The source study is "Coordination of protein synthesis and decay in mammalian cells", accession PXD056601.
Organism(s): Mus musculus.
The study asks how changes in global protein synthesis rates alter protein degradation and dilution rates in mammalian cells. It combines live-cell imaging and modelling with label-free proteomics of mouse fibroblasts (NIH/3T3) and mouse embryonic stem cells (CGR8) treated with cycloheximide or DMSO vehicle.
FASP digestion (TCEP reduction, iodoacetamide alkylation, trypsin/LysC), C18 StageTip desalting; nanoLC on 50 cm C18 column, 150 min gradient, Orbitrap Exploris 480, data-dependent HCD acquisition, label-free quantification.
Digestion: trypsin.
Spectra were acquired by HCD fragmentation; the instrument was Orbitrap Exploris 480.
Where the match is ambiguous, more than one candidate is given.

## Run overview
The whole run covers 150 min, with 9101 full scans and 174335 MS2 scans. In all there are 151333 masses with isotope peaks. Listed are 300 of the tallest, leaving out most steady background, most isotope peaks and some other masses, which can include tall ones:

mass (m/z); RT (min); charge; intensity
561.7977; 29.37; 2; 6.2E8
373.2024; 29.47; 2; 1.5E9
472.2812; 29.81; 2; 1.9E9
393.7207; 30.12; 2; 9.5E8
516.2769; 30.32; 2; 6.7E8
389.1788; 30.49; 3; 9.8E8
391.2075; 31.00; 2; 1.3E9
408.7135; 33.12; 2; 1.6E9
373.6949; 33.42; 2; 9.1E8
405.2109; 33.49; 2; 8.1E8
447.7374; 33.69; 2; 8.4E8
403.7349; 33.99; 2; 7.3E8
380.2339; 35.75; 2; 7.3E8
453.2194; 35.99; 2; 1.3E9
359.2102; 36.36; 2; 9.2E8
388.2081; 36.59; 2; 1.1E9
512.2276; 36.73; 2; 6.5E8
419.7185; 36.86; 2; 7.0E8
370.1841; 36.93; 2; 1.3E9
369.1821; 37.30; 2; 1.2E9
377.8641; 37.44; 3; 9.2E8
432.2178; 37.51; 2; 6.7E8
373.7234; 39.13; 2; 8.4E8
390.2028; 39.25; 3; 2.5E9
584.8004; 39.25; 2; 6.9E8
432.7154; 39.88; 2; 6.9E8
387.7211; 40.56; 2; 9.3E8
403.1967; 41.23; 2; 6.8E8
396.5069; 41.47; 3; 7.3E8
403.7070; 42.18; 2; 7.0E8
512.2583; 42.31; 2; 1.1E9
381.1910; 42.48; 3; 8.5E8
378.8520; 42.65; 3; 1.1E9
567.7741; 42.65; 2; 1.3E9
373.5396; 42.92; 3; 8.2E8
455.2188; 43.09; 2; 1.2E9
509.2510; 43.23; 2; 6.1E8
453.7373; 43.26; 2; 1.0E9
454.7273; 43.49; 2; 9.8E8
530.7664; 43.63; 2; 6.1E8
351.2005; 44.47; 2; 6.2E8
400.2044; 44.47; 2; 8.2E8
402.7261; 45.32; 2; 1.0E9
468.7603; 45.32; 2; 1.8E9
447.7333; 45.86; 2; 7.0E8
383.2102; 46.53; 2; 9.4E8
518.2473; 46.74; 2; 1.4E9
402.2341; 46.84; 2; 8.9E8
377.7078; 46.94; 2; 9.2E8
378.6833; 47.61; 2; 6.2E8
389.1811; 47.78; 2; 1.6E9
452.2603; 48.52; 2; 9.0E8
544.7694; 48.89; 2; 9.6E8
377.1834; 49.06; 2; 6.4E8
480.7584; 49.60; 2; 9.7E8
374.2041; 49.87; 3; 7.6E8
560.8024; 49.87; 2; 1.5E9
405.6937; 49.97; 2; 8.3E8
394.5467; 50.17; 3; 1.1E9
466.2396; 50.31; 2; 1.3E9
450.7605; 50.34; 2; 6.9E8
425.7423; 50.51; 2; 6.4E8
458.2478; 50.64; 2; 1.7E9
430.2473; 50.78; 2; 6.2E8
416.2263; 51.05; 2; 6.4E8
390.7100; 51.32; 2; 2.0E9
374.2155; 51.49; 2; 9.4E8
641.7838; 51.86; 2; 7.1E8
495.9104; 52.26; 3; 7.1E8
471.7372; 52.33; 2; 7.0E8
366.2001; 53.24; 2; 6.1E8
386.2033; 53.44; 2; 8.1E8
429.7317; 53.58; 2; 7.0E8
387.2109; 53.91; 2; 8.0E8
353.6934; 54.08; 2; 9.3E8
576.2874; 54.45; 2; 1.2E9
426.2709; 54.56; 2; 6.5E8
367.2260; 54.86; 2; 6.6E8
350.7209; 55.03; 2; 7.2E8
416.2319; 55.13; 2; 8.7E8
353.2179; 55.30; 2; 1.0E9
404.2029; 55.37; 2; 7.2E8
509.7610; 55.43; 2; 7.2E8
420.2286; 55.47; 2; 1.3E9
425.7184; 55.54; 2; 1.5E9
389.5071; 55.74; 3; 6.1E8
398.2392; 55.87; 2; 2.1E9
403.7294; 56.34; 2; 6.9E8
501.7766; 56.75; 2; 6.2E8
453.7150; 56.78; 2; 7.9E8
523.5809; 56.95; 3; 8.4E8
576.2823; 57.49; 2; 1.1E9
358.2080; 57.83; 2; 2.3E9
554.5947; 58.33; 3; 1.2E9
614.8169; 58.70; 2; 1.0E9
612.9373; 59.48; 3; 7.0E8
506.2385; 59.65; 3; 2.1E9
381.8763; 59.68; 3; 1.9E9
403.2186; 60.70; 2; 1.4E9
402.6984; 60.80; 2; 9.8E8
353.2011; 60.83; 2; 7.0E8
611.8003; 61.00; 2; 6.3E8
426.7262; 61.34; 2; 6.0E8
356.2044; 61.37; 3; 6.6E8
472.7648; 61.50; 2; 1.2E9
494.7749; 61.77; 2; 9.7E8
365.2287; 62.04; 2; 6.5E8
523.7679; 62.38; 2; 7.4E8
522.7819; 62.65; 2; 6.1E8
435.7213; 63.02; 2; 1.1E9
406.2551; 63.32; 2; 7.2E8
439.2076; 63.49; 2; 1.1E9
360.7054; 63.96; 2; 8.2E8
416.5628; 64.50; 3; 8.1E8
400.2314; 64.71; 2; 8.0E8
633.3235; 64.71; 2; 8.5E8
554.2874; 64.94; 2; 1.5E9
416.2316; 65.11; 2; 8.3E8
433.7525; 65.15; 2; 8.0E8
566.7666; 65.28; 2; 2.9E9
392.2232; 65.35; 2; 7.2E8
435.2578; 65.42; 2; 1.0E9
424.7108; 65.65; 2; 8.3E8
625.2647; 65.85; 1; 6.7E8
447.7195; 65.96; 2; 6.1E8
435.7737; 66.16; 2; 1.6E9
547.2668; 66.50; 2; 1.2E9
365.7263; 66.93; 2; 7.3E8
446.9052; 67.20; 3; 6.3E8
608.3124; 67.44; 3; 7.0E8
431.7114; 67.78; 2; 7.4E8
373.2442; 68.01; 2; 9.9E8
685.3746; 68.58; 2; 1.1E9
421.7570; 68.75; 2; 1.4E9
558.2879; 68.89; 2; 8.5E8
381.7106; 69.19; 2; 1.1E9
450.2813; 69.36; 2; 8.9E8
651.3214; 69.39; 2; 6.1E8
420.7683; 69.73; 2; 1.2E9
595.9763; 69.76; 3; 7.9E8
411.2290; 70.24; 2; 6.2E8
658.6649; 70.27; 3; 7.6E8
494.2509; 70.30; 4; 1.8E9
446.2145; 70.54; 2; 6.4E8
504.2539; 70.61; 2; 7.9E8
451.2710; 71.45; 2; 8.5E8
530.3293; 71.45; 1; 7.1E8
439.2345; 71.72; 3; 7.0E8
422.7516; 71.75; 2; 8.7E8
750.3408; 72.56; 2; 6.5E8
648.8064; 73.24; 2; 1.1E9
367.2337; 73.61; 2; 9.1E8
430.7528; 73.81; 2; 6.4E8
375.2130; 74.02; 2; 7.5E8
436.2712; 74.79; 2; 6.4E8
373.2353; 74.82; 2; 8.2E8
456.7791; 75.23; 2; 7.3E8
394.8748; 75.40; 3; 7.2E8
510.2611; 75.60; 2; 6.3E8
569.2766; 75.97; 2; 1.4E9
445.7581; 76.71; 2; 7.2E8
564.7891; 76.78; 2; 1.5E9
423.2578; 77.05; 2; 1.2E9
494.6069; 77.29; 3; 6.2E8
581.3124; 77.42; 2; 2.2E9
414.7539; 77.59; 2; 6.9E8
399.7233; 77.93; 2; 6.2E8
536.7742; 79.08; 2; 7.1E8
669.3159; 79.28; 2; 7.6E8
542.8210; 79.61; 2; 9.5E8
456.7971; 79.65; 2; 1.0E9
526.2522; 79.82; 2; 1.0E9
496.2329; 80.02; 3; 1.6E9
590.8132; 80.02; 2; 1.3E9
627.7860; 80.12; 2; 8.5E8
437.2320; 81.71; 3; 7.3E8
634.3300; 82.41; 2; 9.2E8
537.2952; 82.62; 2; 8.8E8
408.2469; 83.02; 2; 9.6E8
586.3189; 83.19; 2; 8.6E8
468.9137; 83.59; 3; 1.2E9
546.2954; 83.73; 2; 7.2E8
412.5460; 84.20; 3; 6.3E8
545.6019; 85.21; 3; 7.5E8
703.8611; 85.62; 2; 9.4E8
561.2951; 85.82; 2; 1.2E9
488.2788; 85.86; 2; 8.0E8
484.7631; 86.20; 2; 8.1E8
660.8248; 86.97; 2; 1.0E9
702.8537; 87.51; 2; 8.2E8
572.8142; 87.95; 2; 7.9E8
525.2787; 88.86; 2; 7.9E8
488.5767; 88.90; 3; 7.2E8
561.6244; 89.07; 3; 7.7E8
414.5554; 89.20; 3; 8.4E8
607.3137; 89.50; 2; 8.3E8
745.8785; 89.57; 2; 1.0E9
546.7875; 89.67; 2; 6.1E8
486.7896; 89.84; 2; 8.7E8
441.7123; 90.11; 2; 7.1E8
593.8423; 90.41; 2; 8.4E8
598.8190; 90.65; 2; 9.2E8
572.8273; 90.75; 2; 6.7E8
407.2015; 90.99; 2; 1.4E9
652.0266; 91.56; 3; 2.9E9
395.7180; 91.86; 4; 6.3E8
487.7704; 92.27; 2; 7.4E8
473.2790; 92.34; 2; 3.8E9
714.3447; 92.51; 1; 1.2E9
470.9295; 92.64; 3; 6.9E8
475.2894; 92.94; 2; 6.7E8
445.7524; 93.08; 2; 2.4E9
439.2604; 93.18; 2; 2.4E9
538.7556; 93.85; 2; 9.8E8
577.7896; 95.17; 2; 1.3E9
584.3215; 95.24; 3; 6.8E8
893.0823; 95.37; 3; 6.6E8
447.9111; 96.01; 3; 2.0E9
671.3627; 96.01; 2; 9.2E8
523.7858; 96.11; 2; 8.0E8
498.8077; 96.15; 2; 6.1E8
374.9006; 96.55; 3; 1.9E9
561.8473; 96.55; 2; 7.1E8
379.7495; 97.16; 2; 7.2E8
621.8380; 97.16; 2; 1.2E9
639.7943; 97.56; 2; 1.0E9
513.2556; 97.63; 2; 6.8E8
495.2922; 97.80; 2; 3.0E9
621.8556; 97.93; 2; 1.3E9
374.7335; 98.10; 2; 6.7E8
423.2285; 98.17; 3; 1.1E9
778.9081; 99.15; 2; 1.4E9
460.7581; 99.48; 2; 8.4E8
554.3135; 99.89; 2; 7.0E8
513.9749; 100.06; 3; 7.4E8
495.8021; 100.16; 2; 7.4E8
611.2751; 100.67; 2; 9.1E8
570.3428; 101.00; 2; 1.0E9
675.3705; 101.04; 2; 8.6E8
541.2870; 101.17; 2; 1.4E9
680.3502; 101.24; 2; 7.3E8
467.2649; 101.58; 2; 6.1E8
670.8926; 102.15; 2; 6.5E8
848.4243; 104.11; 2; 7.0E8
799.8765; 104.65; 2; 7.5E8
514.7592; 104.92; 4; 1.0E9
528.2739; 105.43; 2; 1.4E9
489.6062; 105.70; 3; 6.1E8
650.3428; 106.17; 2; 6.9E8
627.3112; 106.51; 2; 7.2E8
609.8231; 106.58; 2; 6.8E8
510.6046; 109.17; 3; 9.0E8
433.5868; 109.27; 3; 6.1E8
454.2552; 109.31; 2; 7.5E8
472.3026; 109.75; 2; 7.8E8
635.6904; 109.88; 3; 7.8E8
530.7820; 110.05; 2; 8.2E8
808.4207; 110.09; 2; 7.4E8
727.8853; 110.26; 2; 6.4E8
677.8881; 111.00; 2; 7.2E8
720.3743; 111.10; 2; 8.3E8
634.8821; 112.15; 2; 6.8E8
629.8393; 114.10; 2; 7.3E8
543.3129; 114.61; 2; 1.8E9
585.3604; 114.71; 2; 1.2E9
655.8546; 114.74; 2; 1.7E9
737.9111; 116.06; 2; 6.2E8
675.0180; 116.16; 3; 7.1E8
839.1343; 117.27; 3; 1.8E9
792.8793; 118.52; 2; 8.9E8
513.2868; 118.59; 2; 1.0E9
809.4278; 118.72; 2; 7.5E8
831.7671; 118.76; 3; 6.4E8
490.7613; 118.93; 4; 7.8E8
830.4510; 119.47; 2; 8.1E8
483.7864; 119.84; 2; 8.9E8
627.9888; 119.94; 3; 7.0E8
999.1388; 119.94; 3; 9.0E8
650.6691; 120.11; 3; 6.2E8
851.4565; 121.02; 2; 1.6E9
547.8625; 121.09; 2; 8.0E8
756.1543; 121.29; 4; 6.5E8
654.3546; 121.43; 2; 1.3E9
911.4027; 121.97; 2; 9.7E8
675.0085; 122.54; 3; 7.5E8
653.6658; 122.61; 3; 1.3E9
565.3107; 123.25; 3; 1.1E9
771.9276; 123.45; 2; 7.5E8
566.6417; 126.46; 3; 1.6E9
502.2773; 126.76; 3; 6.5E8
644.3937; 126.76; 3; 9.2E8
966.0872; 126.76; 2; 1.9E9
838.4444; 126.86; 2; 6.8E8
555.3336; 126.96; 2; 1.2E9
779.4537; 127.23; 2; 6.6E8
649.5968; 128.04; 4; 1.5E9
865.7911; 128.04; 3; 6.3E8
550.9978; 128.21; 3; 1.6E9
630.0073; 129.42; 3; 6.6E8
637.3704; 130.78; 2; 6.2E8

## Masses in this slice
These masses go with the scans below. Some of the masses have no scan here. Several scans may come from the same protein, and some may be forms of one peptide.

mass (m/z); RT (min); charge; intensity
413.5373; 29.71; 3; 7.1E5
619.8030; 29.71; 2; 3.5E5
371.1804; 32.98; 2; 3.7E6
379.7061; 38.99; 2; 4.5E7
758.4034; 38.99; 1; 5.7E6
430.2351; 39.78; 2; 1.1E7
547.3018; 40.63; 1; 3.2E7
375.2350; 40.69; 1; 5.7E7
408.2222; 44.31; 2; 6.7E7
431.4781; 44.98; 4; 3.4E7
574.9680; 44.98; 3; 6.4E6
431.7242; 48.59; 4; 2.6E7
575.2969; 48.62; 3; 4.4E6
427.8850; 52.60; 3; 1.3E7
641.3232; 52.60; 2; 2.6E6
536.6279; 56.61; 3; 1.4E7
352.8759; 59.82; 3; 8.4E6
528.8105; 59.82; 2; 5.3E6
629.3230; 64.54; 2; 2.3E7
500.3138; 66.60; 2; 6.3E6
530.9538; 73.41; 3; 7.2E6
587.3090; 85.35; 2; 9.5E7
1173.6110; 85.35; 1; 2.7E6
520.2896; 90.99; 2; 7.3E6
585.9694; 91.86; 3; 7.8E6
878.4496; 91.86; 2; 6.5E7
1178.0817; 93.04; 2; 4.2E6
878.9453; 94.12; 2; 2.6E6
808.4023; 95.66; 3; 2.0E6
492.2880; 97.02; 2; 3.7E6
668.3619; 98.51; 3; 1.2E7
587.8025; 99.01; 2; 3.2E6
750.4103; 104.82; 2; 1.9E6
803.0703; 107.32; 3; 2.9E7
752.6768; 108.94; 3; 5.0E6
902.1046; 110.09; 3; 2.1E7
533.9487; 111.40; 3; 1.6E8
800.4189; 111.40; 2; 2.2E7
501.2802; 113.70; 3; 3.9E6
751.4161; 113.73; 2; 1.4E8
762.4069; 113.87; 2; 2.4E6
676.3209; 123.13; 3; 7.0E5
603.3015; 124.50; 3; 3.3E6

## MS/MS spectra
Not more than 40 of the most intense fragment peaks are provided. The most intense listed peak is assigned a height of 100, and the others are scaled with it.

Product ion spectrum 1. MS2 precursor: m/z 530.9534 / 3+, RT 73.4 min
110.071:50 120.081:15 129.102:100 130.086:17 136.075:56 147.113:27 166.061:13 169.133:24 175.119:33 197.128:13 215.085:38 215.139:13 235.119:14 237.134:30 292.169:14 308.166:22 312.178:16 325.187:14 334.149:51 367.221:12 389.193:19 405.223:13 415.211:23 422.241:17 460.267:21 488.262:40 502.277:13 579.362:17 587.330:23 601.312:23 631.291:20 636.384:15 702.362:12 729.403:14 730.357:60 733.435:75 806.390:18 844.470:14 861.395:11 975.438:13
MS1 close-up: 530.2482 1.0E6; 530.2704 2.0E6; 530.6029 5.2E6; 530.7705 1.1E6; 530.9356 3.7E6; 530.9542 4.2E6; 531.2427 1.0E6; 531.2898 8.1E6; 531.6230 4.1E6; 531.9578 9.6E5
Candidate peptides:
1. C(+39.99)VYKPVQPGPHVVK: 0.35
Source protein: Filamin-B (Flnb, Q80X90), if the peptide is right
Interpreted peaks:
110.071,Imm-H
129.102,y1-H2O+
130.086,y1-NH3+
136.075,Imm-Y
147.113,y1+
215.085,a2+
325.187,int. PVQ
367.221,y7++
389.193,int. PGPH
422.241,int. PVQP
488.262,int. PGPHV
579.362,y5+
587.330,int. PGPHVV
631.291,b5+
636.384,y6+
702.362,a6+
730.357,b6+
733.435,y7+
844.470,y8-NH3+

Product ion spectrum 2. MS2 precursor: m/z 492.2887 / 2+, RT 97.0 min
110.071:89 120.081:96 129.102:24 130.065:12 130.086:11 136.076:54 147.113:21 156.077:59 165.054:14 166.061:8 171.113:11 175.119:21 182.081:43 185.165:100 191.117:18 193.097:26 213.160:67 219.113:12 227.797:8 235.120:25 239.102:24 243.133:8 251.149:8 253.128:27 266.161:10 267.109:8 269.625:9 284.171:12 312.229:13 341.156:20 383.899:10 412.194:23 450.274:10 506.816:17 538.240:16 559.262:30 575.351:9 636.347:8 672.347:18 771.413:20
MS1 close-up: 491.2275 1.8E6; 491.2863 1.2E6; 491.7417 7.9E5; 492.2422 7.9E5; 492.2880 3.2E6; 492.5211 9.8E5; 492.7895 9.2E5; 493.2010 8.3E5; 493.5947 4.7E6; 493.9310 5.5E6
Candidate peptides:
1. VIVLFAGQH: 0.99
Source protein: Filamin-B (Flnb, Q80X90)
Interpreted peaks:
110.071,Imm-H
120.081,Imm-F
156.077,y1+
185.165,a2+
191.117,int. FA-CO
213.160,b2+
219.113,int. FA
267.109,y2-NH3+
312.229,b3+
341.156,y3+
412.194,y4+
559.262,y5+
672.347,y6+
771.413,y7+

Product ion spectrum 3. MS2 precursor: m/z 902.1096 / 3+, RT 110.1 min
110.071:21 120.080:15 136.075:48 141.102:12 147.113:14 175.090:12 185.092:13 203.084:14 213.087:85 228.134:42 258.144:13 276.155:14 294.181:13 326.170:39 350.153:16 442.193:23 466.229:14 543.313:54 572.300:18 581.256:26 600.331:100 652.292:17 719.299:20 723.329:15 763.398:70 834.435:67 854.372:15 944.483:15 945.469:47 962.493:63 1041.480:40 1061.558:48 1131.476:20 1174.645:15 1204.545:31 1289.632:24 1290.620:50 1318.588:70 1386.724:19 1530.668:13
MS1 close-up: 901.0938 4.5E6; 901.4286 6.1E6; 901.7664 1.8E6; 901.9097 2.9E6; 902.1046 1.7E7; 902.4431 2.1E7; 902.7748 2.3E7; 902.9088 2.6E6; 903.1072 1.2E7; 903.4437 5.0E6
Candidate peptides:
1. MAFIHPATGDYNPDLVQAYGPGLEK: 0.99
Source protein: Filamin-B (Flnb, Q80X90)
Interpreted peaks:
110.071,Imm-H
120.080,Imm-F
136.075,Imm-Y
147.113,y1+
175.090,a2+
185.092,int. PD-CO
203.084,b2+
213.087,int. PD
228.134,int. VQ
258.144,y2-H2O+
276.155,y2+
326.170,int. PDL
350.153,b3+
442.193,int. PATGD
543.313,y5+
600.331,y6+
763.398,y7+
834.435,y8+
944.483,y9-H2O+
945.469,y9-NH3+
962.493,y9+
1041.480,b10+
1061.558,y10+
1174.645,y11+
1204.545,b11+
1318.588,b12+
1386.724,y13+
1530.668,b14+

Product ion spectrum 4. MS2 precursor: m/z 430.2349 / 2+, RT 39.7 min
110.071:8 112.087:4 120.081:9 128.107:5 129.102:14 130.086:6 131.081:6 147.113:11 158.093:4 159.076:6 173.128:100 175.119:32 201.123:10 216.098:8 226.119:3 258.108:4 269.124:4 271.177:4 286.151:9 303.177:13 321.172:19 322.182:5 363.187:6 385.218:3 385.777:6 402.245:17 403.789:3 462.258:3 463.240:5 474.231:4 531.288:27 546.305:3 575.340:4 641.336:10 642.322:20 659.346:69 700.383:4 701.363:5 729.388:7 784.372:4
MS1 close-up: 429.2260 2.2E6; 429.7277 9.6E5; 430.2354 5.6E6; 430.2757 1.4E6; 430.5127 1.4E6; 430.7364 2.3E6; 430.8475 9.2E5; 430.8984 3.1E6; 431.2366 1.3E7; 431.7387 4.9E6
Candidate peptides:
1. SIQEVQR: 0.99
Source protein: Exosome RNA helicase MTR4 (Mtrex, Q9CZU3)
Interpreted peaks:
112.087,Imm-R-NH3
158.093,y1-NH3+
173.128,a2+
175.119,y1+
201.123,b2+
258.108,int. QE
286.151,y2-NH3+
303.177,y2+
321.172,y5-H2O++
385.218,y3-NH3+
402.245,y3+
531.288,y4+
641.336,y5-H2O+
642.322,y5-NH3+
659.346,y5+

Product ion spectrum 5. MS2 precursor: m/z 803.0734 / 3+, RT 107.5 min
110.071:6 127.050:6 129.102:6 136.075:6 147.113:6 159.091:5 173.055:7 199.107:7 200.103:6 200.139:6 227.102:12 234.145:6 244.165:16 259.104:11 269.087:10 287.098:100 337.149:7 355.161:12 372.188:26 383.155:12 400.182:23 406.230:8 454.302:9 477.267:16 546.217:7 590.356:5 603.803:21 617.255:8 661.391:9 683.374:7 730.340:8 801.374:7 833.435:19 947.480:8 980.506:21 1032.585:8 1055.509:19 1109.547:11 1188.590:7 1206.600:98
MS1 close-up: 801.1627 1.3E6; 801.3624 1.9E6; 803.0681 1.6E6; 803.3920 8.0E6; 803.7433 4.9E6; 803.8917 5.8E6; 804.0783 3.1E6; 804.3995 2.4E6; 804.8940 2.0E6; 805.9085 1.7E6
Candidate peptides:
1. YTPTQQGNMQVLVTYGGDPIPK: 0.60
Source protein: Filamin-B (Flnb, Q80X90), if the peptide is right
Interpreted peaks:
129.102,y1-H2O+
136.075,Imm-Y
147.113,y1+
244.165,y2+
454.302,y4+
683.374,y7+
947.480,y9+

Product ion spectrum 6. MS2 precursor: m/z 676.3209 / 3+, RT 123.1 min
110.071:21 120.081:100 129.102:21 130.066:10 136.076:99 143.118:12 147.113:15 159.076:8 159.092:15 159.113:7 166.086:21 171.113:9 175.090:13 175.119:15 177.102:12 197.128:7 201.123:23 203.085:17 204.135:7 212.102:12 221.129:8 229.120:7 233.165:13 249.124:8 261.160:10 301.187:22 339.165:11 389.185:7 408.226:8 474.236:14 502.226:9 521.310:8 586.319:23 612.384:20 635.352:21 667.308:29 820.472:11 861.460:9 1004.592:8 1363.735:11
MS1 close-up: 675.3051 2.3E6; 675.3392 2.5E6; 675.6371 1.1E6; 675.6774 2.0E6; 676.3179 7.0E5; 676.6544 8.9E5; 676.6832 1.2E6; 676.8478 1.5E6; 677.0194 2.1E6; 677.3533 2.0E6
Candidate peptides:
1. GFLDGVYSFEYYPSTPGK: 0.60
Source protein: Filamin-B (Flnb, Q80X90), if the peptide is right
Interpreted peaks:
120.081,Imm-F
129.102,y1-H2O+
136.076,Imm-Y
147.113,y1+
177.102,a2+
204.135,y2+
301.187,y3+
586.319,y6+

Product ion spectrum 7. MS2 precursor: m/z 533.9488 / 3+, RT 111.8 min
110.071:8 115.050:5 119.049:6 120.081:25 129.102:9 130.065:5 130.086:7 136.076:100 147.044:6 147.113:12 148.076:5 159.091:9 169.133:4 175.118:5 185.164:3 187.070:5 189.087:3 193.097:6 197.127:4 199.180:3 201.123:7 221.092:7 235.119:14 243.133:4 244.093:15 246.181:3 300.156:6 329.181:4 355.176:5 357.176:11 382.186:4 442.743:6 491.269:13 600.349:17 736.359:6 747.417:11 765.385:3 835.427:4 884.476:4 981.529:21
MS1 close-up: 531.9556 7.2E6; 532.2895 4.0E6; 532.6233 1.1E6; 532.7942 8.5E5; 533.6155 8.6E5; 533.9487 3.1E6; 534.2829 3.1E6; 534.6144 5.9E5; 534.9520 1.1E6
Candidate peptides:
1. YGGELVPHFPAWVK: 0.99
Source protein: Filamin-B (Flnb, Q80X90)
Interpreted peaks:
110.071,Imm-H
115.050,int. GG
120.081,Imm-F
129.102,y1-H2O+
130.086,y1-NH3+
136.076,Imm-Y
147.113,y1+
159.091,Imm-W
169.133,int. VP-CO
187.070,int. GE
193.097,a2+
197.127,int. VP
221.092,b2+
235.119,int. PH
243.133,int. EL
244.093,int. GGE
246.181,y2+
300.156,int. GEL
355.176,int. PAW
357.176,int. GGEL
382.186,int. PHF
442.743,y7++
491.269,y8++
600.349,y5+
736.359,int. PHFPAW
747.417,y6+
884.476,y7+
981.529,y8+

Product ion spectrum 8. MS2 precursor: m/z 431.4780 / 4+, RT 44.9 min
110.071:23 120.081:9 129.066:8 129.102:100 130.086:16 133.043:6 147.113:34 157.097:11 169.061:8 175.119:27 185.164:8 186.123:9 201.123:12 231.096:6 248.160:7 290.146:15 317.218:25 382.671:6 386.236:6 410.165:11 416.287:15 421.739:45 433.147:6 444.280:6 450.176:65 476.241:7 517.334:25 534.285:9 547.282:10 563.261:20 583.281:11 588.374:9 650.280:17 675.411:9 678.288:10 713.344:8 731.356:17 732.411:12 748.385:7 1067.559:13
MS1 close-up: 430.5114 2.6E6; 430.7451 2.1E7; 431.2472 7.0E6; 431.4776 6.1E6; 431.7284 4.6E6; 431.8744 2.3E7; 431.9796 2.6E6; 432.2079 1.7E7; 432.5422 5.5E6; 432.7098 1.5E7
Candidate peptides:
1. AGVENGKPTHFTVHTK: 0.90
Source protein: Filamin-B (Flnb, Q80X90)
Interpreted peaks:
110.071,Imm-H
120.081,Imm-F
129.066,b2+
129.102,y1-H2O+
130.086,y1-NH3+
147.113,y1+
248.160,y2+
534.285,y9++
748.385,y13++
1067.559,y9+
Looks chimeric with: LKTEGSDLC(+57.02)DR (3+), giving y1+ 175.119, y2+ 290.146, y3+ 450.176, y4+ 563.261, y5+ 678.288, b7+ 731.356

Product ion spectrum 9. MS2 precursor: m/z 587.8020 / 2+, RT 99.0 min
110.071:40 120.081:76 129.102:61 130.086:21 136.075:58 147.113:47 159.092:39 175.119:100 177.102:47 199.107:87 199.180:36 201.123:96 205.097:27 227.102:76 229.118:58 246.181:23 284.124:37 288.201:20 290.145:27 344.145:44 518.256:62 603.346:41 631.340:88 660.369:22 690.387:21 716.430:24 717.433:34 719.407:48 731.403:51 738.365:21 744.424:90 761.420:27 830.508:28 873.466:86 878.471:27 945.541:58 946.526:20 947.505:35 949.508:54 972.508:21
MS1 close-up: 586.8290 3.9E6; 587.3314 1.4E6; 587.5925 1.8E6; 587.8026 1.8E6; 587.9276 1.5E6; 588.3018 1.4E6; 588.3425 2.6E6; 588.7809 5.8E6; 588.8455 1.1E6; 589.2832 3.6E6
Candidate peptides:
1. N(+0.98)SVELLVEDR: 0.98
Source protein: Filamin-B (Flnb, Q80X90)
Interpreted peaks:
175.119,y1+
284.124,b3-H2O+
290.145,y2+
344.145,int. VED
518.256,y4+
631.340,y5+
744.424,y6+
873.466,y7+

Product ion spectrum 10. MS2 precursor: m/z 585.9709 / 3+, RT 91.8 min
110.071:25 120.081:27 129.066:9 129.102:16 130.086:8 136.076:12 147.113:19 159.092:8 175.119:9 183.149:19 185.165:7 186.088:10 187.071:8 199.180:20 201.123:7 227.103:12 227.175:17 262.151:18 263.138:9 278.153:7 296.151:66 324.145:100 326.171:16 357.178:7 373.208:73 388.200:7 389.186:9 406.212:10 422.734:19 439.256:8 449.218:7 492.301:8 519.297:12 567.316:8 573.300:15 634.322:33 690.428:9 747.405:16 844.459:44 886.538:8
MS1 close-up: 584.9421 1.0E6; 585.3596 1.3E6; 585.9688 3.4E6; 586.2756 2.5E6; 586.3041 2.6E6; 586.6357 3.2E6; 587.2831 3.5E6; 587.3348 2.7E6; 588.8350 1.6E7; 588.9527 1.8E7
Candidate peptides:
1. ILAQDGEGQPIDIQMK: 0.99
Source protein: Filamin-B (Flnb, Q80X90)
Interpreted peaks:
129.102,y1-H2O+
130.086,y1-NH3+
147.113,y1+
199.180,a2+
227.175,b2+
278.153,y2+
326.171,int. PID
357.178,int. DIQ
388.200,y3-H2O+
389.186,y3-NH3+
406.212,y3+
422.734,y7++
439.256,int. PIDI
519.297,y4+
567.316,int. PIDIQ
634.322,y5+
747.405,y6+
844.459,y7+

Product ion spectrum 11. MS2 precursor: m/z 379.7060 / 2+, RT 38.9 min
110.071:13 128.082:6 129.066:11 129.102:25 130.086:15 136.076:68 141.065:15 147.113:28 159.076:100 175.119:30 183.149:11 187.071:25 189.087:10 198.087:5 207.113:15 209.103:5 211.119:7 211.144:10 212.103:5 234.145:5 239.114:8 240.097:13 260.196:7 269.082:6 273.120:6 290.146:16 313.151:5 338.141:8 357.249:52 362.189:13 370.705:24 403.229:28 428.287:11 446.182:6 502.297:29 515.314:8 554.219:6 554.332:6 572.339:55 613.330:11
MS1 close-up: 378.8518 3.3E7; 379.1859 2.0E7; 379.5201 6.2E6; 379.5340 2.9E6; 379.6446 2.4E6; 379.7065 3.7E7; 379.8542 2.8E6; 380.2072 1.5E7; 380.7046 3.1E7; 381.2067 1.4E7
Candidate peptides:
1. DAGSAPLK: 0.99
Source protein: Filamin-B (Flnb, Q80X90)
Interpreted peaks:
129.066,int. AG
129.102,y1-H2O+
130.086,y1-NH3+
147.113,y1+
159.076,a2+
183.149,int. PL-CO
187.071,b2+
211.144,int. PL
260.196,y2+
313.151,int. GSAP
357.249,y3+
428.287,y4+
515.314,y5+
554.332,y6-H2O+
572.339,y6+

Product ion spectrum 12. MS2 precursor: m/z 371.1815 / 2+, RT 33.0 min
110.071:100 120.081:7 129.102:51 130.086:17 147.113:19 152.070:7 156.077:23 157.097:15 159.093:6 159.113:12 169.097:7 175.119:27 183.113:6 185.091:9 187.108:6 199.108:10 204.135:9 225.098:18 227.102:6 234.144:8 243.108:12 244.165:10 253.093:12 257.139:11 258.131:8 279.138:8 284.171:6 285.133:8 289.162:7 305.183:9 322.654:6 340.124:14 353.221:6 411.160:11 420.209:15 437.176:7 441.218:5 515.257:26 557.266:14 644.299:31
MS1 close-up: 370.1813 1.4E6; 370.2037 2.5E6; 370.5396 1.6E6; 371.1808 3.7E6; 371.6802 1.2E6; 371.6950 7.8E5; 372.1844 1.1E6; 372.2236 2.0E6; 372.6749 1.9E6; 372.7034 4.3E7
Candidate peptides:
1. PSHDASK: 0.99
Source protein: Filamin-B (Flnb, Q80X90) (or a close relative)
Interpreted peaks:
110.071,Imm-H
129.102,y1-H2O+
130.086,y1-NH3+
147.113,y1+
157.097,a2+
185.091,b2+
225.098,int. SH
234.144,y2+
253.093,int. HD
279.138,y5++
305.183,y3+
322.654,y6++
340.124,int. SHD
411.160,int. SHDA
420.209,y4+
437.176,b4+
557.266,y5+
644.299,y6+

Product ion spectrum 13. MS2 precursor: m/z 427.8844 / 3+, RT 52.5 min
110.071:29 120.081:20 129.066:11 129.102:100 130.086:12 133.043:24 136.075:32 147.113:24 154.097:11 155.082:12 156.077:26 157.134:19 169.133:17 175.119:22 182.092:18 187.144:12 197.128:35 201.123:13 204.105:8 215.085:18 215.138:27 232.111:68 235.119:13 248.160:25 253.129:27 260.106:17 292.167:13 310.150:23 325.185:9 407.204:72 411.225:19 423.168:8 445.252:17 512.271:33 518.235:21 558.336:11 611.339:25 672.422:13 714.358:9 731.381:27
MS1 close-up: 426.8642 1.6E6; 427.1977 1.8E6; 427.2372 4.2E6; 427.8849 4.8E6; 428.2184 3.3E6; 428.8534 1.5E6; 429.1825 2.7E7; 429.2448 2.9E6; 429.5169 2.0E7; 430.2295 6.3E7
Candidate peptides:
1. C(+57.02)VYKPVQPGPH: 0.99
Source protein: Filamin-B (Flnb, Q80X90)
Interpreted peaks:
110.071,Imm-H
133.043,a1+
136.075,Imm-Y
155.082,int. PG
156.077,y1+
169.133,int. PV-CO
197.128,int. PV
204.105,y4++
232.111,a2+
235.119,y2-H2O+
253.129,y2+
260.106,b2+
292.167,int. YK
310.150,y3+
325.185,int. PVQ
407.204,y4+
423.168,b3+
518.235,y5-NH3+
714.358,y7-NH3+
731.381,y7+

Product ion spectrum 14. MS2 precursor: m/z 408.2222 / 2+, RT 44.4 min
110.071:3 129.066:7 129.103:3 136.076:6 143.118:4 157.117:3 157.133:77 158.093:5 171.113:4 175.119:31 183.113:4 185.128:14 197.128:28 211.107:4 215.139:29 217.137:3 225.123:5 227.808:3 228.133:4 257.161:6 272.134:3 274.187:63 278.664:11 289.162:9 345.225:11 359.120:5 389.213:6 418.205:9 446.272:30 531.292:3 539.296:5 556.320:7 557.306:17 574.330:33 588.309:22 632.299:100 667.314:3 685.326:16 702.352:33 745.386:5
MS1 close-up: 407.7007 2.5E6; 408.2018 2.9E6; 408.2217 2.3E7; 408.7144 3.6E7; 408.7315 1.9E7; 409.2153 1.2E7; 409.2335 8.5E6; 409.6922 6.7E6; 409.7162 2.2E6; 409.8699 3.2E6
Candidate peptides:
1. INGLENR: 0.99
Source protein: Filamin-B (Flnb, Q80X90)
Interpreted peaks:
158.093,y1-NH3+
175.119,y1+
211.107,b2-NH3+
228.133,b2+
257.161,a3+
272.134,y2-NH3+
289.162,y2+
418.205,y3+
531.292,y4+
588.309,y5+
685.326,y6-NH3+
702.352,y6+

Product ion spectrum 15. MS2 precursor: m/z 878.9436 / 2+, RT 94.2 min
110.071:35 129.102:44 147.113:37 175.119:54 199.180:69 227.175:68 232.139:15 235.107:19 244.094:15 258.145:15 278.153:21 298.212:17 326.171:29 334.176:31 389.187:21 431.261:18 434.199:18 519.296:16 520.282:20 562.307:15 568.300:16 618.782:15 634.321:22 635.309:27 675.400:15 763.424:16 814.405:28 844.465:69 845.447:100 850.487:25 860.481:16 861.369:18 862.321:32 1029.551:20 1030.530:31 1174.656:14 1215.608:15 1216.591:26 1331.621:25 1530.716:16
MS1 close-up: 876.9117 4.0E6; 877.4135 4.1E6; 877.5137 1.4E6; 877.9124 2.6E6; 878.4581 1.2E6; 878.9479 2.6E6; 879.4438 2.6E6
Relative to scan 10, the neutral mass is about 0.98 Da heavier. Recurring here: that scan's b2+, y1+ and y2+. Moved by the same mass: scan 10's y4+ to 520.282, y5+ to 635.309, y7+ to 845.447.
Candidate peptides:
1. ILAQDGEGQPIDIQ(+0.98)MK: 0.65
2. ILAQDGEGQ(+0.98)PIDIQMK: 0.25
Source protein: Filamin-B (Flnb, Q80X90)
Interpreted peaks for the first candidate:
129.102,y1-H2O+
147.113,y1+
199.180,a2+
227.175,b2+
244.094,int. QD
278.153,y2+
298.212,b3+
326.171,int. PID
389.187,y3-H2O+
520.282,y4+
568.300,int. PIDIQ(+0.98)
635.309,y5+
845.447,y7+
1030.530,y9+
1216.591,y11+
1331.621,y12+
1530.716,y14+

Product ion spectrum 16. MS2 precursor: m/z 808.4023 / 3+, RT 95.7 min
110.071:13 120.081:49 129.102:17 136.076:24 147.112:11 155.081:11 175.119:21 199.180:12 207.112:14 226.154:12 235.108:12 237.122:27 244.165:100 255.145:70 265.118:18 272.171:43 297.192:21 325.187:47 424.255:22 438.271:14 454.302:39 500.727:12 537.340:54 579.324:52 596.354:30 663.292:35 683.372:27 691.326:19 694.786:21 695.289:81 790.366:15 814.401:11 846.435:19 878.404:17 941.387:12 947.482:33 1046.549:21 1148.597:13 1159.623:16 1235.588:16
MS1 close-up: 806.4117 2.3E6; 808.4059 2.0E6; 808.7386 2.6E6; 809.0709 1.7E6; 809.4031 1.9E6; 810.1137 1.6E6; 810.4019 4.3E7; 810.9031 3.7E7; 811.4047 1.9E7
Candidate peptides:
1. YTPTQQGNM(+15.99)QVLVTYGGDPIPK: 0.90
Source protein: Filamin-B (Flnb, Q80X90)
Interpreted peaks:
129.102,y1-H2O+
136.076,Imm-Y
147.112,y1+
226.154,y2-H2O+
237.122,a2+
244.165,y2+
265.118,b2+
454.302,y4+
683.372,y7+
846.435,y8+
947.482,y9+
1046.549,y10+
1159.623,y11+

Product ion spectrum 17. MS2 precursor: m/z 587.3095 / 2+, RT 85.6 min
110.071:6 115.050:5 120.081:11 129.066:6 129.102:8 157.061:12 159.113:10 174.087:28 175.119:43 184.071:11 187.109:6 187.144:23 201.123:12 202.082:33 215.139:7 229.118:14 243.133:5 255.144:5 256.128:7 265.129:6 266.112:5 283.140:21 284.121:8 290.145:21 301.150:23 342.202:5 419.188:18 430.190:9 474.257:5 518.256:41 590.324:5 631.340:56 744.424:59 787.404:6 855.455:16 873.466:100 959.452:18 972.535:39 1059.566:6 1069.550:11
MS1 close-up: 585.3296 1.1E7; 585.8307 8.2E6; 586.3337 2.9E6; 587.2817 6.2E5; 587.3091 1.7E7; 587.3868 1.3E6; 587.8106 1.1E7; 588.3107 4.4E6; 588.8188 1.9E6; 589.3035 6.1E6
Compared with scan 9, this peptide measures about 0.99 Da lighter. The peaks in common include that scan's y1+, y2+, y4+, y5+, y6+ and y7+.
Candidate peptides:
1. NSVELLVEDR: 0.99
Source protein: Filamin-B (Flnb, Q80X90)
Interpreted peaks:
159.113,int. SV-CO
174.087,a2+
175.119,y1+
184.071,b2-H2O+
187.109,int. SV
201.123,int. VE-CO
202.082,b2+
215.139,int. EL-CO
229.118,int. VE
243.133,int. EL
283.140,b3-H2O+
284.121,b3-NH3+
290.145,y2+
301.150,b3+
342.202,int. VEL
419.188,y3+
430.190,b4+
518.256,y4+
631.340,y5+
744.424,y6+
855.455,y7-H2O+
873.466,y7+
972.535,y8+
1059.566,y9+

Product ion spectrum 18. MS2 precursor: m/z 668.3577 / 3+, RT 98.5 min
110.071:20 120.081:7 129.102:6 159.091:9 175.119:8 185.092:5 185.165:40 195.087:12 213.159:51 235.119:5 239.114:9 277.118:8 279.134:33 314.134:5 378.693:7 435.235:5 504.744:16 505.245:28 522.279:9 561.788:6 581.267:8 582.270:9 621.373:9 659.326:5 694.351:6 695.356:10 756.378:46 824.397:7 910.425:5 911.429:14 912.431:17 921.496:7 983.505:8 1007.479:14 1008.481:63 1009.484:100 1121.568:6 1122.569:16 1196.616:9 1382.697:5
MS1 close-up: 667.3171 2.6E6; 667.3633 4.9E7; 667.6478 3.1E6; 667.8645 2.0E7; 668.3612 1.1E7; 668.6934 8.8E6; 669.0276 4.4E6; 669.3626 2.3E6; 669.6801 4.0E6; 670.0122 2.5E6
Candidate peptides:
1. HTIAVVWGGVNIPHSPYR: 0.99
Source protein: Filamin-B (Flnb, Q80X90)
Interpreted peaks:
110.071,Imm-H
159.091,Imm-W
175.119,y1+
239.114,b2+
378.693,y6++
435.235,y3+
505.245,y4-NH3+
561.788,y10-NH3++
582.270,int. PHSPY
621.373,b6+
659.326,y5+
756.378,y6+
921.496,b9+
983.505,y8+
1122.569,y10-NH3+
1196.616,y11+
1382.697,y12+

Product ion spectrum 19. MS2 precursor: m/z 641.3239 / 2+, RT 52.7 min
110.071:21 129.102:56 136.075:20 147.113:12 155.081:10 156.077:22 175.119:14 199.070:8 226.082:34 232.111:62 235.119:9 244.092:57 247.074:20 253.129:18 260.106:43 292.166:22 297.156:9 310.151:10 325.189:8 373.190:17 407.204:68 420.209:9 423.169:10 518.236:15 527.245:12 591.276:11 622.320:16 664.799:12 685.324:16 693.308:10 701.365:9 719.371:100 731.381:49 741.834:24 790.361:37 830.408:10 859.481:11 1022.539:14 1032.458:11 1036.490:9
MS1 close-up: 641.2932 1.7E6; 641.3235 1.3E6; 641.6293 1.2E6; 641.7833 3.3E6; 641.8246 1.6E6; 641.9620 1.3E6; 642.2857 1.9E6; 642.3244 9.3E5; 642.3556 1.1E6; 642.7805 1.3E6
The same neutral mass as scan 13, in a different charge state and at about the same time. The peaks in common include that scan's b2+, b3+, y1+, y2+, y3+, y4+ and y7+.
Candidate peptides:
1. C(+57.02)VYKPVQPGPH: 0.99
Source protein: Filamin-B (Flnb, Q80X90)
Interpreted peaks:
110.071,Imm-H
136.075,Imm-Y
156.077,y1+
232.111,a2+
235.119,y2-H2O+
253.129,y2+
260.106,b2+
310.151,y3+
325.189,int. PVQ
407.204,y4+
423.169,b3+
518.236,y5-NH3+
731.381,y7+
859.481,y8+
1022.539,y9+

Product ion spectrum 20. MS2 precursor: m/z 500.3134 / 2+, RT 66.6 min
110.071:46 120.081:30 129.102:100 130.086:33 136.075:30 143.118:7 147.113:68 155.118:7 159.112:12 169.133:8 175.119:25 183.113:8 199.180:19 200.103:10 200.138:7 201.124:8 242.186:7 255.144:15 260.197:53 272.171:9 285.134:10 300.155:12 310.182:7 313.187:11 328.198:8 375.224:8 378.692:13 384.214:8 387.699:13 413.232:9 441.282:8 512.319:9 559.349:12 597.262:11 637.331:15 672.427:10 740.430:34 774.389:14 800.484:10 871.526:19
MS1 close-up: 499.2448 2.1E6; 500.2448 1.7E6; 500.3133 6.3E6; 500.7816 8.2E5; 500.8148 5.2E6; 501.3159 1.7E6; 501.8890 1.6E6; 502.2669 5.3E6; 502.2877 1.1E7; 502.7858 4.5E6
Candidate peptides:
1. KAQIALDIK: 0.99
Source protein: Exosome RNA helicase MTR4 (Mtrex, Q9CZU3)
Interpreted peaks:
129.102,y1-H2O+
130.086,y1-NH3+
147.113,y1+
183.113,b2-NH3+
200.138,b2+
242.186,y2-H2O+
260.197,y2+
300.155,int. ALD
313.187,int. AQI
328.198,b3+
375.224,y3+
441.282,b4+
512.319,b5+
559.349,y5+
672.427,y6+
740.430,b7+
800.484,y7+
871.526,y8+

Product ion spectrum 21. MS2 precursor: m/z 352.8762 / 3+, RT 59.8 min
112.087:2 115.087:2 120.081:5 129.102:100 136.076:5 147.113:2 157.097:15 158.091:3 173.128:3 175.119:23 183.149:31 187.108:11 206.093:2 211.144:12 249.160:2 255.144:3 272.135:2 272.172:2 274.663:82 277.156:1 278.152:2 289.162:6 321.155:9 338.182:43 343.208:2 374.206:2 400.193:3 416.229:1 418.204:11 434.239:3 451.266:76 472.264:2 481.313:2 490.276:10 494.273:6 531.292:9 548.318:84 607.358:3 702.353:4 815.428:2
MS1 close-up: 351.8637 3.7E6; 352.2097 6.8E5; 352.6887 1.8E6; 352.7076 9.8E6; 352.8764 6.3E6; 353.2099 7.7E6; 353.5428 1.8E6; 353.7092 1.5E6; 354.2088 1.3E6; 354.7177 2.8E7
Compared with scan 14, this peptide measures about 241.18 Da heavier. The peaks in common include scan 14's y1+, y2+, y3+, y4+ and y6+.
Candidate peptides:
1. IKINGLENR: 0.90
Source protein: Filamin-B (Flnb, Q80X90)
Interpreted peaks:
112.087,Imm-R-NH3
158.091,y1-NH3+
175.119,y1+
272.135,y2-NH3+
289.162,y2+
400.193,y3-H2O+
418.204,y3+
472.264,y8++
531.292,y4+
702.353,y6+

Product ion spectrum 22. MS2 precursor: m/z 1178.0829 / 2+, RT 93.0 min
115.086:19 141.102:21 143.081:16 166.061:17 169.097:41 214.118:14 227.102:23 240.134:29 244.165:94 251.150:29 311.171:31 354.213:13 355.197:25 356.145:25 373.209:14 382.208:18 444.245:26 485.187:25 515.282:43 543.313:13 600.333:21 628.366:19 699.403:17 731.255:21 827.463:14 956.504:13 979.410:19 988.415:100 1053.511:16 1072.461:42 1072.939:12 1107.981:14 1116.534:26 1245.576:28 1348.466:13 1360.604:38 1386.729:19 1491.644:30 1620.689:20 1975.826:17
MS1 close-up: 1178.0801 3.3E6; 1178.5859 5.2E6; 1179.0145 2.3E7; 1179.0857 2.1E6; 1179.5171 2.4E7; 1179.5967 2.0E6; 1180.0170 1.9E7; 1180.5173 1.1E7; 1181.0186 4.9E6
Compared with scan 3, the neutral mass is about 349.16 Da lighter. Recurring here: scan 3's y5+, y6+ and y13+.
Candidate peptides:
1. IHPATGDYNPDLVQAYGPGLEK: 0.60
Source protein: Filamin-B (Flnb, Q80X90), if the peptide is right
Interpreted peaks:
251.150,b2+
543.313,y5+
600.333,y6+
1386.729,y13+

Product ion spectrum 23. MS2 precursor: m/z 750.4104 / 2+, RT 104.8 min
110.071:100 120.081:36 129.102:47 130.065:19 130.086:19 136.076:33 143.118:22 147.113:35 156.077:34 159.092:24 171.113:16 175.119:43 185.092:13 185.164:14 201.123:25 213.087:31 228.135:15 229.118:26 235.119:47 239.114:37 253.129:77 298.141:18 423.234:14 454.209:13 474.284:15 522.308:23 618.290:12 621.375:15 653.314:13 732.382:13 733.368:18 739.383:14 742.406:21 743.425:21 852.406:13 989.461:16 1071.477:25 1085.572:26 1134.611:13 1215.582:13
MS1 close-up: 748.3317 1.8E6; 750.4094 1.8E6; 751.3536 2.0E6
Relative to scan 18, the neutral mass is about 503.25 Da lighter. The peaks in common include scan 18's b2+ and b6+. Moved by the same mass: scan 18's y5+ to 156.077 (y1+ here), y6+ to 253.129 (y2+ here).
Candidate peptides:
1. HTIAVVWGGVNIPH: 0.99
Source protein: Filamin-B (Flnb, Q80X90)
Interpreted peaks:
110.071,Imm-H
156.077,y1+
159.092,Imm-W
235.119,y2-H2O+
239.114,b2+
253.129,y2+
423.234,b4+
522.308,b5+
621.375,b6+
1134.611,b11+

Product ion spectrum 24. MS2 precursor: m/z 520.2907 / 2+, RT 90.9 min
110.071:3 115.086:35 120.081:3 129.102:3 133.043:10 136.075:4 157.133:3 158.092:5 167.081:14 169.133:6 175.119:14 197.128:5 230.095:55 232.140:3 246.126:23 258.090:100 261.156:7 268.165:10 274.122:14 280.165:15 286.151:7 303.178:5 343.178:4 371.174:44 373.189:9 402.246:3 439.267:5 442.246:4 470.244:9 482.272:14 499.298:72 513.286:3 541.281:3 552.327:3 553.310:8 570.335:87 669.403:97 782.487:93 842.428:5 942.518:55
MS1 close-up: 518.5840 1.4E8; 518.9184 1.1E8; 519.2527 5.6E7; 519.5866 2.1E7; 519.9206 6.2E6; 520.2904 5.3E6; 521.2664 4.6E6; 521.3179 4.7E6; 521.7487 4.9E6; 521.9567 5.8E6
Candidate peptides:
1. PC(+57.02)LVAPVAGR: 0.99
Source protein: Filamin-B (Flnb, Q80X90)
Interpreted peaks:
133.043,Imm-C(cam)
158.092,y1-NH3+
169.133,int. PV-CO
175.119,y1+
197.128,int. PV
230.095,a2+
232.140,y2+
246.126,int. C(+57.02)L-CO
258.090,b2+
268.165,int. VAP
274.122,int. C(+57.02)L
286.151,y3-NH3+
303.178,y3+
343.178,a3+
371.174,b3+
373.189,int. C(+57.02)LV
402.246,y4+
442.246,a4+
470.244,b4+
482.272,y5-NH3+
499.298,y5+
513.286,a5+
541.281,b5+
553.310,y6-NH3+
570.335,y6+
669.403,y7+
782.487,y8+
942.518,y9+

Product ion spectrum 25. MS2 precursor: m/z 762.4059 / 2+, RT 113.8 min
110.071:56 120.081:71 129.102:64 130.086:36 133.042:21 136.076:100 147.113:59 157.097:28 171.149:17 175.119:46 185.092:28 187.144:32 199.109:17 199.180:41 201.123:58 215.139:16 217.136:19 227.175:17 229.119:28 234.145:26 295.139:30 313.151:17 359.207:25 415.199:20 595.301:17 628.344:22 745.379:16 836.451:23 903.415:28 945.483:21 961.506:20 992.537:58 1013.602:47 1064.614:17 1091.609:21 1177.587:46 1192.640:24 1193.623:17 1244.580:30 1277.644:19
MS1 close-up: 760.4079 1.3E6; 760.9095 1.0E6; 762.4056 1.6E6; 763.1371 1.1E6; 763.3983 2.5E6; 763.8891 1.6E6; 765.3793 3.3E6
Candidate peptides:
1. SPFTVGVAAPLDLSK plus a sodium ion in place of a proton (+21.982 Da), site not determined: 0.90
Source protein: Filamin-B (Flnb, Q80X90)
Interpreted peaks:
120.081,Imm-F
129.102,y1-H2O+
130.086,y1-NH3+
147.113,y1+
157.097,a2+
185.092,b2+
234.145,y2+
415.199,b4-H2O+
836.451,y8+
992.537,y10+
1091.609,y11+
1177.587,b12+

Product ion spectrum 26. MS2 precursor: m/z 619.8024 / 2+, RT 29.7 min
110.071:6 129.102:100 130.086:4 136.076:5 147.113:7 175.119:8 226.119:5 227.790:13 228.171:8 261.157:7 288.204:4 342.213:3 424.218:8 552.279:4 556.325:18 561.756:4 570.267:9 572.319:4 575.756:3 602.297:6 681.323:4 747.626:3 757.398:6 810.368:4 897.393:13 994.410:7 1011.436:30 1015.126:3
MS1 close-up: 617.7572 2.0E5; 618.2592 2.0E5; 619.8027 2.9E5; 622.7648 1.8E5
Candidate peptides:
1. VKNSEEQYNK: 0.99
Source protein: Exosome RNA helicase MTR4 (Mtrex, Q9CZU3)
Interpreted peaks:
129.102,y1-H2O+
130.086,y1-NH3+
136.076,Imm-Y
147.113,y1+
228.171,b2+
261.157,y2+
342.213,b3+
424.218,y3+
552.279,y4+
561.756,y9-NH3++
570.267,y9++
681.323,y5+
810.368,y6+
897.393,y7+
994.410,y8-NH3+
1011.436,y8+

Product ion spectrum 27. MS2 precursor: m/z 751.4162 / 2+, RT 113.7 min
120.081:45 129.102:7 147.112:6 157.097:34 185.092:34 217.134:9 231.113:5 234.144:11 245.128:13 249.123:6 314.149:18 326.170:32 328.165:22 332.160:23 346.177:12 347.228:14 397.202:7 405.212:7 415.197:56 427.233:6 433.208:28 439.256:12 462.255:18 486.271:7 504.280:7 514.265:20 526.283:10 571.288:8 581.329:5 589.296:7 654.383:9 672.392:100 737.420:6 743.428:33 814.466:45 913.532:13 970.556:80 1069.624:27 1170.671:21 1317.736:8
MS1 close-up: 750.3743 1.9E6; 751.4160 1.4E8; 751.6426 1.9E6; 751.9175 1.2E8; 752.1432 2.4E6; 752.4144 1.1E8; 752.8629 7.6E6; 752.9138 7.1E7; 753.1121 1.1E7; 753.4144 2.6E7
Compared with scan 25, the neutral mass is about 21.98 Da lighter. The peaks in common include scan 25's b2+, y1+ and y2+. Shifted by that mass: scan 25's y8+ to 814.466, y10+ to 970.556, y11+ to 1069.624.
Candidate peptides:
1. SPFTVGVAAPLDLSK: 0.99
Source protein: Filamin-B (Flnb, Q80X90)
Interpreted peaks:
120.081,Imm-F
129.102,y1-H2O+
147.112,y1+
157.097,a2+
185.092,b2+
217.134,int. PF-CO
231.113,int. FT-H2O
234.144,y2+
245.128,int. PF
249.123,int. FT
314.149,b3-H2O+
326.170,int. PLD
328.165,int. PFT-H2O
332.160,b3+
346.177,int. PFT
347.228,y3+
405.212,a4+
415.197,b4-H2O+
433.208,b4+
439.256,int. PLDL
462.255,y4+
514.265,b5-H2O+
526.283,int. PLDLS
571.288,b6-H2O+
589.296,b6+
654.383,y6-H2O+
672.392,y6+
743.428,y7+
814.466,y8+
913.532,y9+
970.556,y10+
1069.624,y11+
1170.671,y12+
1317.736,y13+

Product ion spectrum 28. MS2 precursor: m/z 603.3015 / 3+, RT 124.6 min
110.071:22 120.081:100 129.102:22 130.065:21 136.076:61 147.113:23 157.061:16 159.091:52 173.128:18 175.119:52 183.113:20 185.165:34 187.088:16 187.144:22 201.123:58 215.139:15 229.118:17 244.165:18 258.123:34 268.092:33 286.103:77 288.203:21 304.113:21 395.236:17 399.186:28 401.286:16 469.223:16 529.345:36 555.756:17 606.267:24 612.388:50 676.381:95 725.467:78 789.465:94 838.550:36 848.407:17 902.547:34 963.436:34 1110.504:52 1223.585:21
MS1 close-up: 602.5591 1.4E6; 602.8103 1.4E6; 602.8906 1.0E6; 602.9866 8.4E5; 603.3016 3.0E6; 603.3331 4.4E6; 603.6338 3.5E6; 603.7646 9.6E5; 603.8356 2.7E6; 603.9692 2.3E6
Candidate peptides:
1. EVAWVIFDEIHYMR: 0.99
Source protein: Exosome RNA helicase MTR4 (Mtrex, Q9CZU3)
Interpreted peaks:
110.071,Imm-H
120.081,Imm-F
136.076,Imm-Y
159.091,Imm-W
175.119,y1+
201.123,a2+
229.118,b2+
469.223,y3+
555.756,y8++
848.407,y6+
963.436,y7+
1110.504,y8+
1223.585,y9+

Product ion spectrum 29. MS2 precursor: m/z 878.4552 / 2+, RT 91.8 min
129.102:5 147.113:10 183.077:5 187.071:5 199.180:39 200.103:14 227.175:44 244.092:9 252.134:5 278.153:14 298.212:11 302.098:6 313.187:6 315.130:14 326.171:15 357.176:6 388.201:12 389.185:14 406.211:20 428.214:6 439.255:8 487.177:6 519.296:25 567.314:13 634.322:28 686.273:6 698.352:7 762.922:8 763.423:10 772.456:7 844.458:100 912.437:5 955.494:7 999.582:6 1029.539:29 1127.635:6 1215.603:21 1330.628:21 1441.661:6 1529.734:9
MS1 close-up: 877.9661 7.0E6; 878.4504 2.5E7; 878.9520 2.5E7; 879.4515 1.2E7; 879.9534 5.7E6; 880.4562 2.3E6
The same neutral mass as scan 10, in a different charge state and at about the same time. The peaks in common include scan 10's b2+, y1+, y2+, y3+, y4+, y5+ and y7+.
Candidate peptides:
1. ILAQDGEGQPIDIQMK: 0.90
Source protein: Filamin-B (Flnb, Q80X90)
Interpreted peaks:
129.102,y1-H2O+
147.113,y1+
187.071,int. GE
199.180,a2+
200.103,int. AQ
227.175,b2+
244.092,int. QD
278.153,y2+
298.212,b3+
302.098,int. DGE
313.187,int. LAQ
315.130,int. AQD
326.171,int. PID
357.176,int. DIQ
388.201,y3-H2O+
389.185,y3-NH3+
406.211,y3+
428.214,int. LAQD
439.255,int. PIDI
519.296,y4+
567.314,int. PIDIQ
634.322,y5+
698.352,int. PIDIQM
844.458,y7+
912.437,b9+
955.494,y8-NH3+
1029.539,y9+
1215.603,y11+
1330.628,y12+
1441.661,y13-NH3+
1529.734,y14+

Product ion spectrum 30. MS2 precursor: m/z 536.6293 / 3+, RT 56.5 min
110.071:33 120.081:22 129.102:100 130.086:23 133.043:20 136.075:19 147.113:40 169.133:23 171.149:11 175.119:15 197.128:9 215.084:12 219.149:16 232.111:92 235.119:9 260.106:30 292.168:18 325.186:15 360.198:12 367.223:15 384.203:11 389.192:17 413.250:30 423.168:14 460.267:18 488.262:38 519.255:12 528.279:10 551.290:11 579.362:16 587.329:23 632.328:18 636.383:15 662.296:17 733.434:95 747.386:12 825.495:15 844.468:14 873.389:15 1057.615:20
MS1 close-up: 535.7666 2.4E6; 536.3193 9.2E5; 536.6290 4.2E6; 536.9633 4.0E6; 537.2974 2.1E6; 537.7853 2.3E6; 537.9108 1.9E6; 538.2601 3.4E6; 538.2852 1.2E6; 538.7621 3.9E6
Against scan 19, this peptide measures about 326.23 Da heavier. Shared peaks include that scan's b2+ and b3+. Shifted by that mass: scan 19's y2+ to 579.362 (y5+ here), y3+ to 636.383 (y6+ here), y4+ to 733.434 (y7+ here), y7+ to 1057.615 (y10+ here).
Candidate peptides:
1. C(+57.02)VYKPVQPGPHVVK: 0.99
Source protein: Filamin-B (Flnb, Q80X90)
Interpreted peaks:
110.071,Imm-H
129.102,y1-H2O+
130.086,y1-NH3+
133.043,a1+
136.075,Imm-Y
147.113,y1+
169.133,int. PV-CO
197.128,int. PV
232.111,a2+
235.119,int. PH
260.106,b2+
292.168,int. YK
325.186,int. PVQ
367.223,y7++
389.192,int. PGPH
423.168,b3+
488.262,int. PGPHV
579.362,y5+
587.329,int. PGPHVV
636.383,y6+
733.434,y7+
747.386,b6+
844.468,y8-NH3+
1057.615,y10+

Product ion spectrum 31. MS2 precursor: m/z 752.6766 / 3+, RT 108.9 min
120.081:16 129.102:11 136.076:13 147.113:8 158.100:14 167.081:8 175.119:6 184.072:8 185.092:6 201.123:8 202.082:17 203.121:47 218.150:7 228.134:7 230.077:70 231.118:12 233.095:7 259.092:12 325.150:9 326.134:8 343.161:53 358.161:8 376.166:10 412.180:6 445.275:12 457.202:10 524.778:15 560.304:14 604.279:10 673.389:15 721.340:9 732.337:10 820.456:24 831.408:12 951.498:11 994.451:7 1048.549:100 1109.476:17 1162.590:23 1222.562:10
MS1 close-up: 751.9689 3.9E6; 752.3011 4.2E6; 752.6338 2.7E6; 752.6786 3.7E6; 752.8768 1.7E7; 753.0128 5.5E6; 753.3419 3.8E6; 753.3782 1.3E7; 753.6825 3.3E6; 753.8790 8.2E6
Candidate peptides:
1. MVEEVFNNAIDC(+57.02)LSDEDKK: 0.90
Source protein: Exosome RNA helicase MTR4 (Mtrex, Q9CZU3)
Interpreted peaks:
120.081,Imm-F
129.102,y1-H2O+
147.113,y1+
203.121,a2+
231.118,b2+
721.340,y6+
994.451,y8+
1109.476,y9+
1222.562,y10+
Looks chimeric with: NDLNPMFLDQVAK (2+), giving y2+ 218.150, b2+ 230.077, b3+ 343.161, y4+ 445.275, b4+ 457.202, y5+ 560.304, y6+ 673.389, y7+ 820.456, y8+ 951.498, y9+ 1048.549, y10+ 1162.590

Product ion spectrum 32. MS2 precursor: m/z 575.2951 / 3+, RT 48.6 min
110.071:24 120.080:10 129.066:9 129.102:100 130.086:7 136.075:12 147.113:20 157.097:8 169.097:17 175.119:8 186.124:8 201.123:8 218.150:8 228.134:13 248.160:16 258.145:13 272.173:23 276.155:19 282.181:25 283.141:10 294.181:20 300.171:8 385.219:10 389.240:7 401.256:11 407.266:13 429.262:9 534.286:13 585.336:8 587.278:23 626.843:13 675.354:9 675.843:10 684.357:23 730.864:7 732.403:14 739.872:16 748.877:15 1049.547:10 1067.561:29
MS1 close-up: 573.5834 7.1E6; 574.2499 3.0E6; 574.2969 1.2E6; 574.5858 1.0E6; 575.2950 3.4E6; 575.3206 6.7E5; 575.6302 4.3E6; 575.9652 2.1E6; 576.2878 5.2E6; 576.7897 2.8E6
Against scan 8, this peptide measures about 0.98 Da heavier. Recurring here: scan 8's b2+, y1+, y2+, y9+ and y9++. Shifted by that mass, divided by the ion's charge: that scan's y13++ to 748.877.
Candidate peptides:
1. AGVEN(+0.98)GKPTHFTVHTK: 0.99
Source protein: Filamin-B (Flnb, Q80X90)
Interpreted peaks:
110.071,Imm-H
120.080,Imm-F
129.066,b2+
129.102,y1-H2O+
130.086,y1-NH3+
147.113,y1+
157.097,int. GV
186.124,int. GK
201.123,int. TV
228.134,b3+
248.160,y2+
385.219,y3+
534.286,y9++
585.336,y5+
626.843,y11++
675.354,y12-H2O++
675.843,y12-NH3++
684.357,y12++
732.403,y6+
739.872,y13-H2O++
748.877,y13++
1049.547,y9-H2O+
1067.561,y9+

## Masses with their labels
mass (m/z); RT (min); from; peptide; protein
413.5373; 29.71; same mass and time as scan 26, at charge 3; VKNSEEQYNK; Mtrex
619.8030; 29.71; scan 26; VKNSEEQYNK; Mtrex
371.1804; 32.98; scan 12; PSHDASK; Flnb (or a close relative)
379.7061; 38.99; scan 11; DAGSAPLK; Flnb
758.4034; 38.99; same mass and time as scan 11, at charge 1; DAGSAPLK; Flnb
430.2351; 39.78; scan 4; SIQEVQR; Mtrex
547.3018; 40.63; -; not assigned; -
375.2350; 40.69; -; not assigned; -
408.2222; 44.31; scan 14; INGLENR; Flnb
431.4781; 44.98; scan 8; AGVENGKPTHFTVHTK; Flnb
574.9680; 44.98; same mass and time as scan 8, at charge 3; AGVENGKPTHFTVHTK; Flnb
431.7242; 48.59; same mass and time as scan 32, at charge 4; AGVEN(+0.98)GKPTHFTVHTK; Flnb
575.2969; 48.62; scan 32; AGVEN(+0.98)GKPTHFTVHTK; Flnb
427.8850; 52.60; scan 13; C(+57.02)VYKPVQPGPH; Flnb
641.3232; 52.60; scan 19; C(+57.02)VYKPVQPGPH; Flnb
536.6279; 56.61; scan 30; C(+57.02)VYKPVQPGPHVVK; Flnb
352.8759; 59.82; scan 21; IKINGLENR; Flnb
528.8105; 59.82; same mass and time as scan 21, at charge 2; IKINGLENR; Flnb
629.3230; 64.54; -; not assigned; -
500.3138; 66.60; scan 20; KAQIALDIK; Mtrex
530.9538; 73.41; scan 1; C(+39.99)VYKPVQPGPHVVK (only a guess); Flnb, if the peptide is right
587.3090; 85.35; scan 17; NSVELLVEDR; Flnb
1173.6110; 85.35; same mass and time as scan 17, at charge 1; NSVELLVEDR; Flnb
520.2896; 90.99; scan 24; PC(+57.02)LVAPVAGR; Flnb
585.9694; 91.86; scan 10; ILAQDGEGQPIDIQMK; Flnb
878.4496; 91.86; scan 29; ILAQDGEGQPIDIQMK; Flnb
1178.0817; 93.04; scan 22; IHPATGDYNPDLVQAYGPGLEK (uncertain); Flnb, if the peptide is right
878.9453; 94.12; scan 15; ILAQDGEGQPIDIQ(+0.98)MK (site uncertain); Flnb
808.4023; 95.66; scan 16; YTPTQQGNM(+15.99)QVLVTYGGDPIPK; Flnb
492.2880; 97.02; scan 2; VIVLFAGQH; Flnb
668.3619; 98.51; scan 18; HTIAVVWGGVNIPHSPYR; Flnb
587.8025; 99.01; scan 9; N(+0.98)SVELLVEDR; Flnb
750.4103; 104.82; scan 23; HTIAVVWGGVNIPH; Flnb
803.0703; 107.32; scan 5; YTPTQQGNMQVLVTYGGDPIPK (uncertain); Flnb, if the peptide is right
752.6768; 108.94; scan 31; MVEEVFNNAIDC(+57.02)LSDEDKK; Mtrex
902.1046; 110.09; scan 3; MAFIHPATGDYNPDLVQAYGPGLEK; Flnb
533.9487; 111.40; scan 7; YGGELVPHFPAWVK; Flnb
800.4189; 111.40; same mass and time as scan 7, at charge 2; YGGELVPHFPAWVK; Flnb
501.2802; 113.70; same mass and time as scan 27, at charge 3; SPFTVGVAAPLDLSK; Flnb
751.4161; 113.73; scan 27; SPFTVGVAAPLDLSK; Flnb
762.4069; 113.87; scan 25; SPFTVGVAAPLDLSK with a sodium ion in place of a proton (+21.982 Da); the site is not settled; Flnb
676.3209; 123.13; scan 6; GFLDGVYSFEYYPSTPGK (uncertain); Flnb, if the peptide is right
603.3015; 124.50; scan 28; EVAWVIFDEIHYMR; Mtrex

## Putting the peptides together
- Scans 2, 3, 7, 8, 9, 10, 11, 12, 13, 14, 15, 16, 17, 18, 19, 21, 23, 24, 25, 27, 29, 30 and 32: 17 peptides of Filamin-B (Flnb, Q80X90). These scans cover residues 329-337, 400-409, 416-429, 633-657, 674-697, 716-733, 841-847, 858-873, 910-955, 990-999 and 1208-1221 of its 2602 residues. 1 of the peptides could also come from a close relative. Scans 1, 5, 6 and 22 may belong here too.
- Scans 4, 20, 26, 28 and 31: 5 peptides of Exosome RNA helicase MTR4 (Mtrex, Q9CZU3). These scans cover residues 243-256, 417-435, 603-612, 760-766 and 823-831 of its 1040 residues.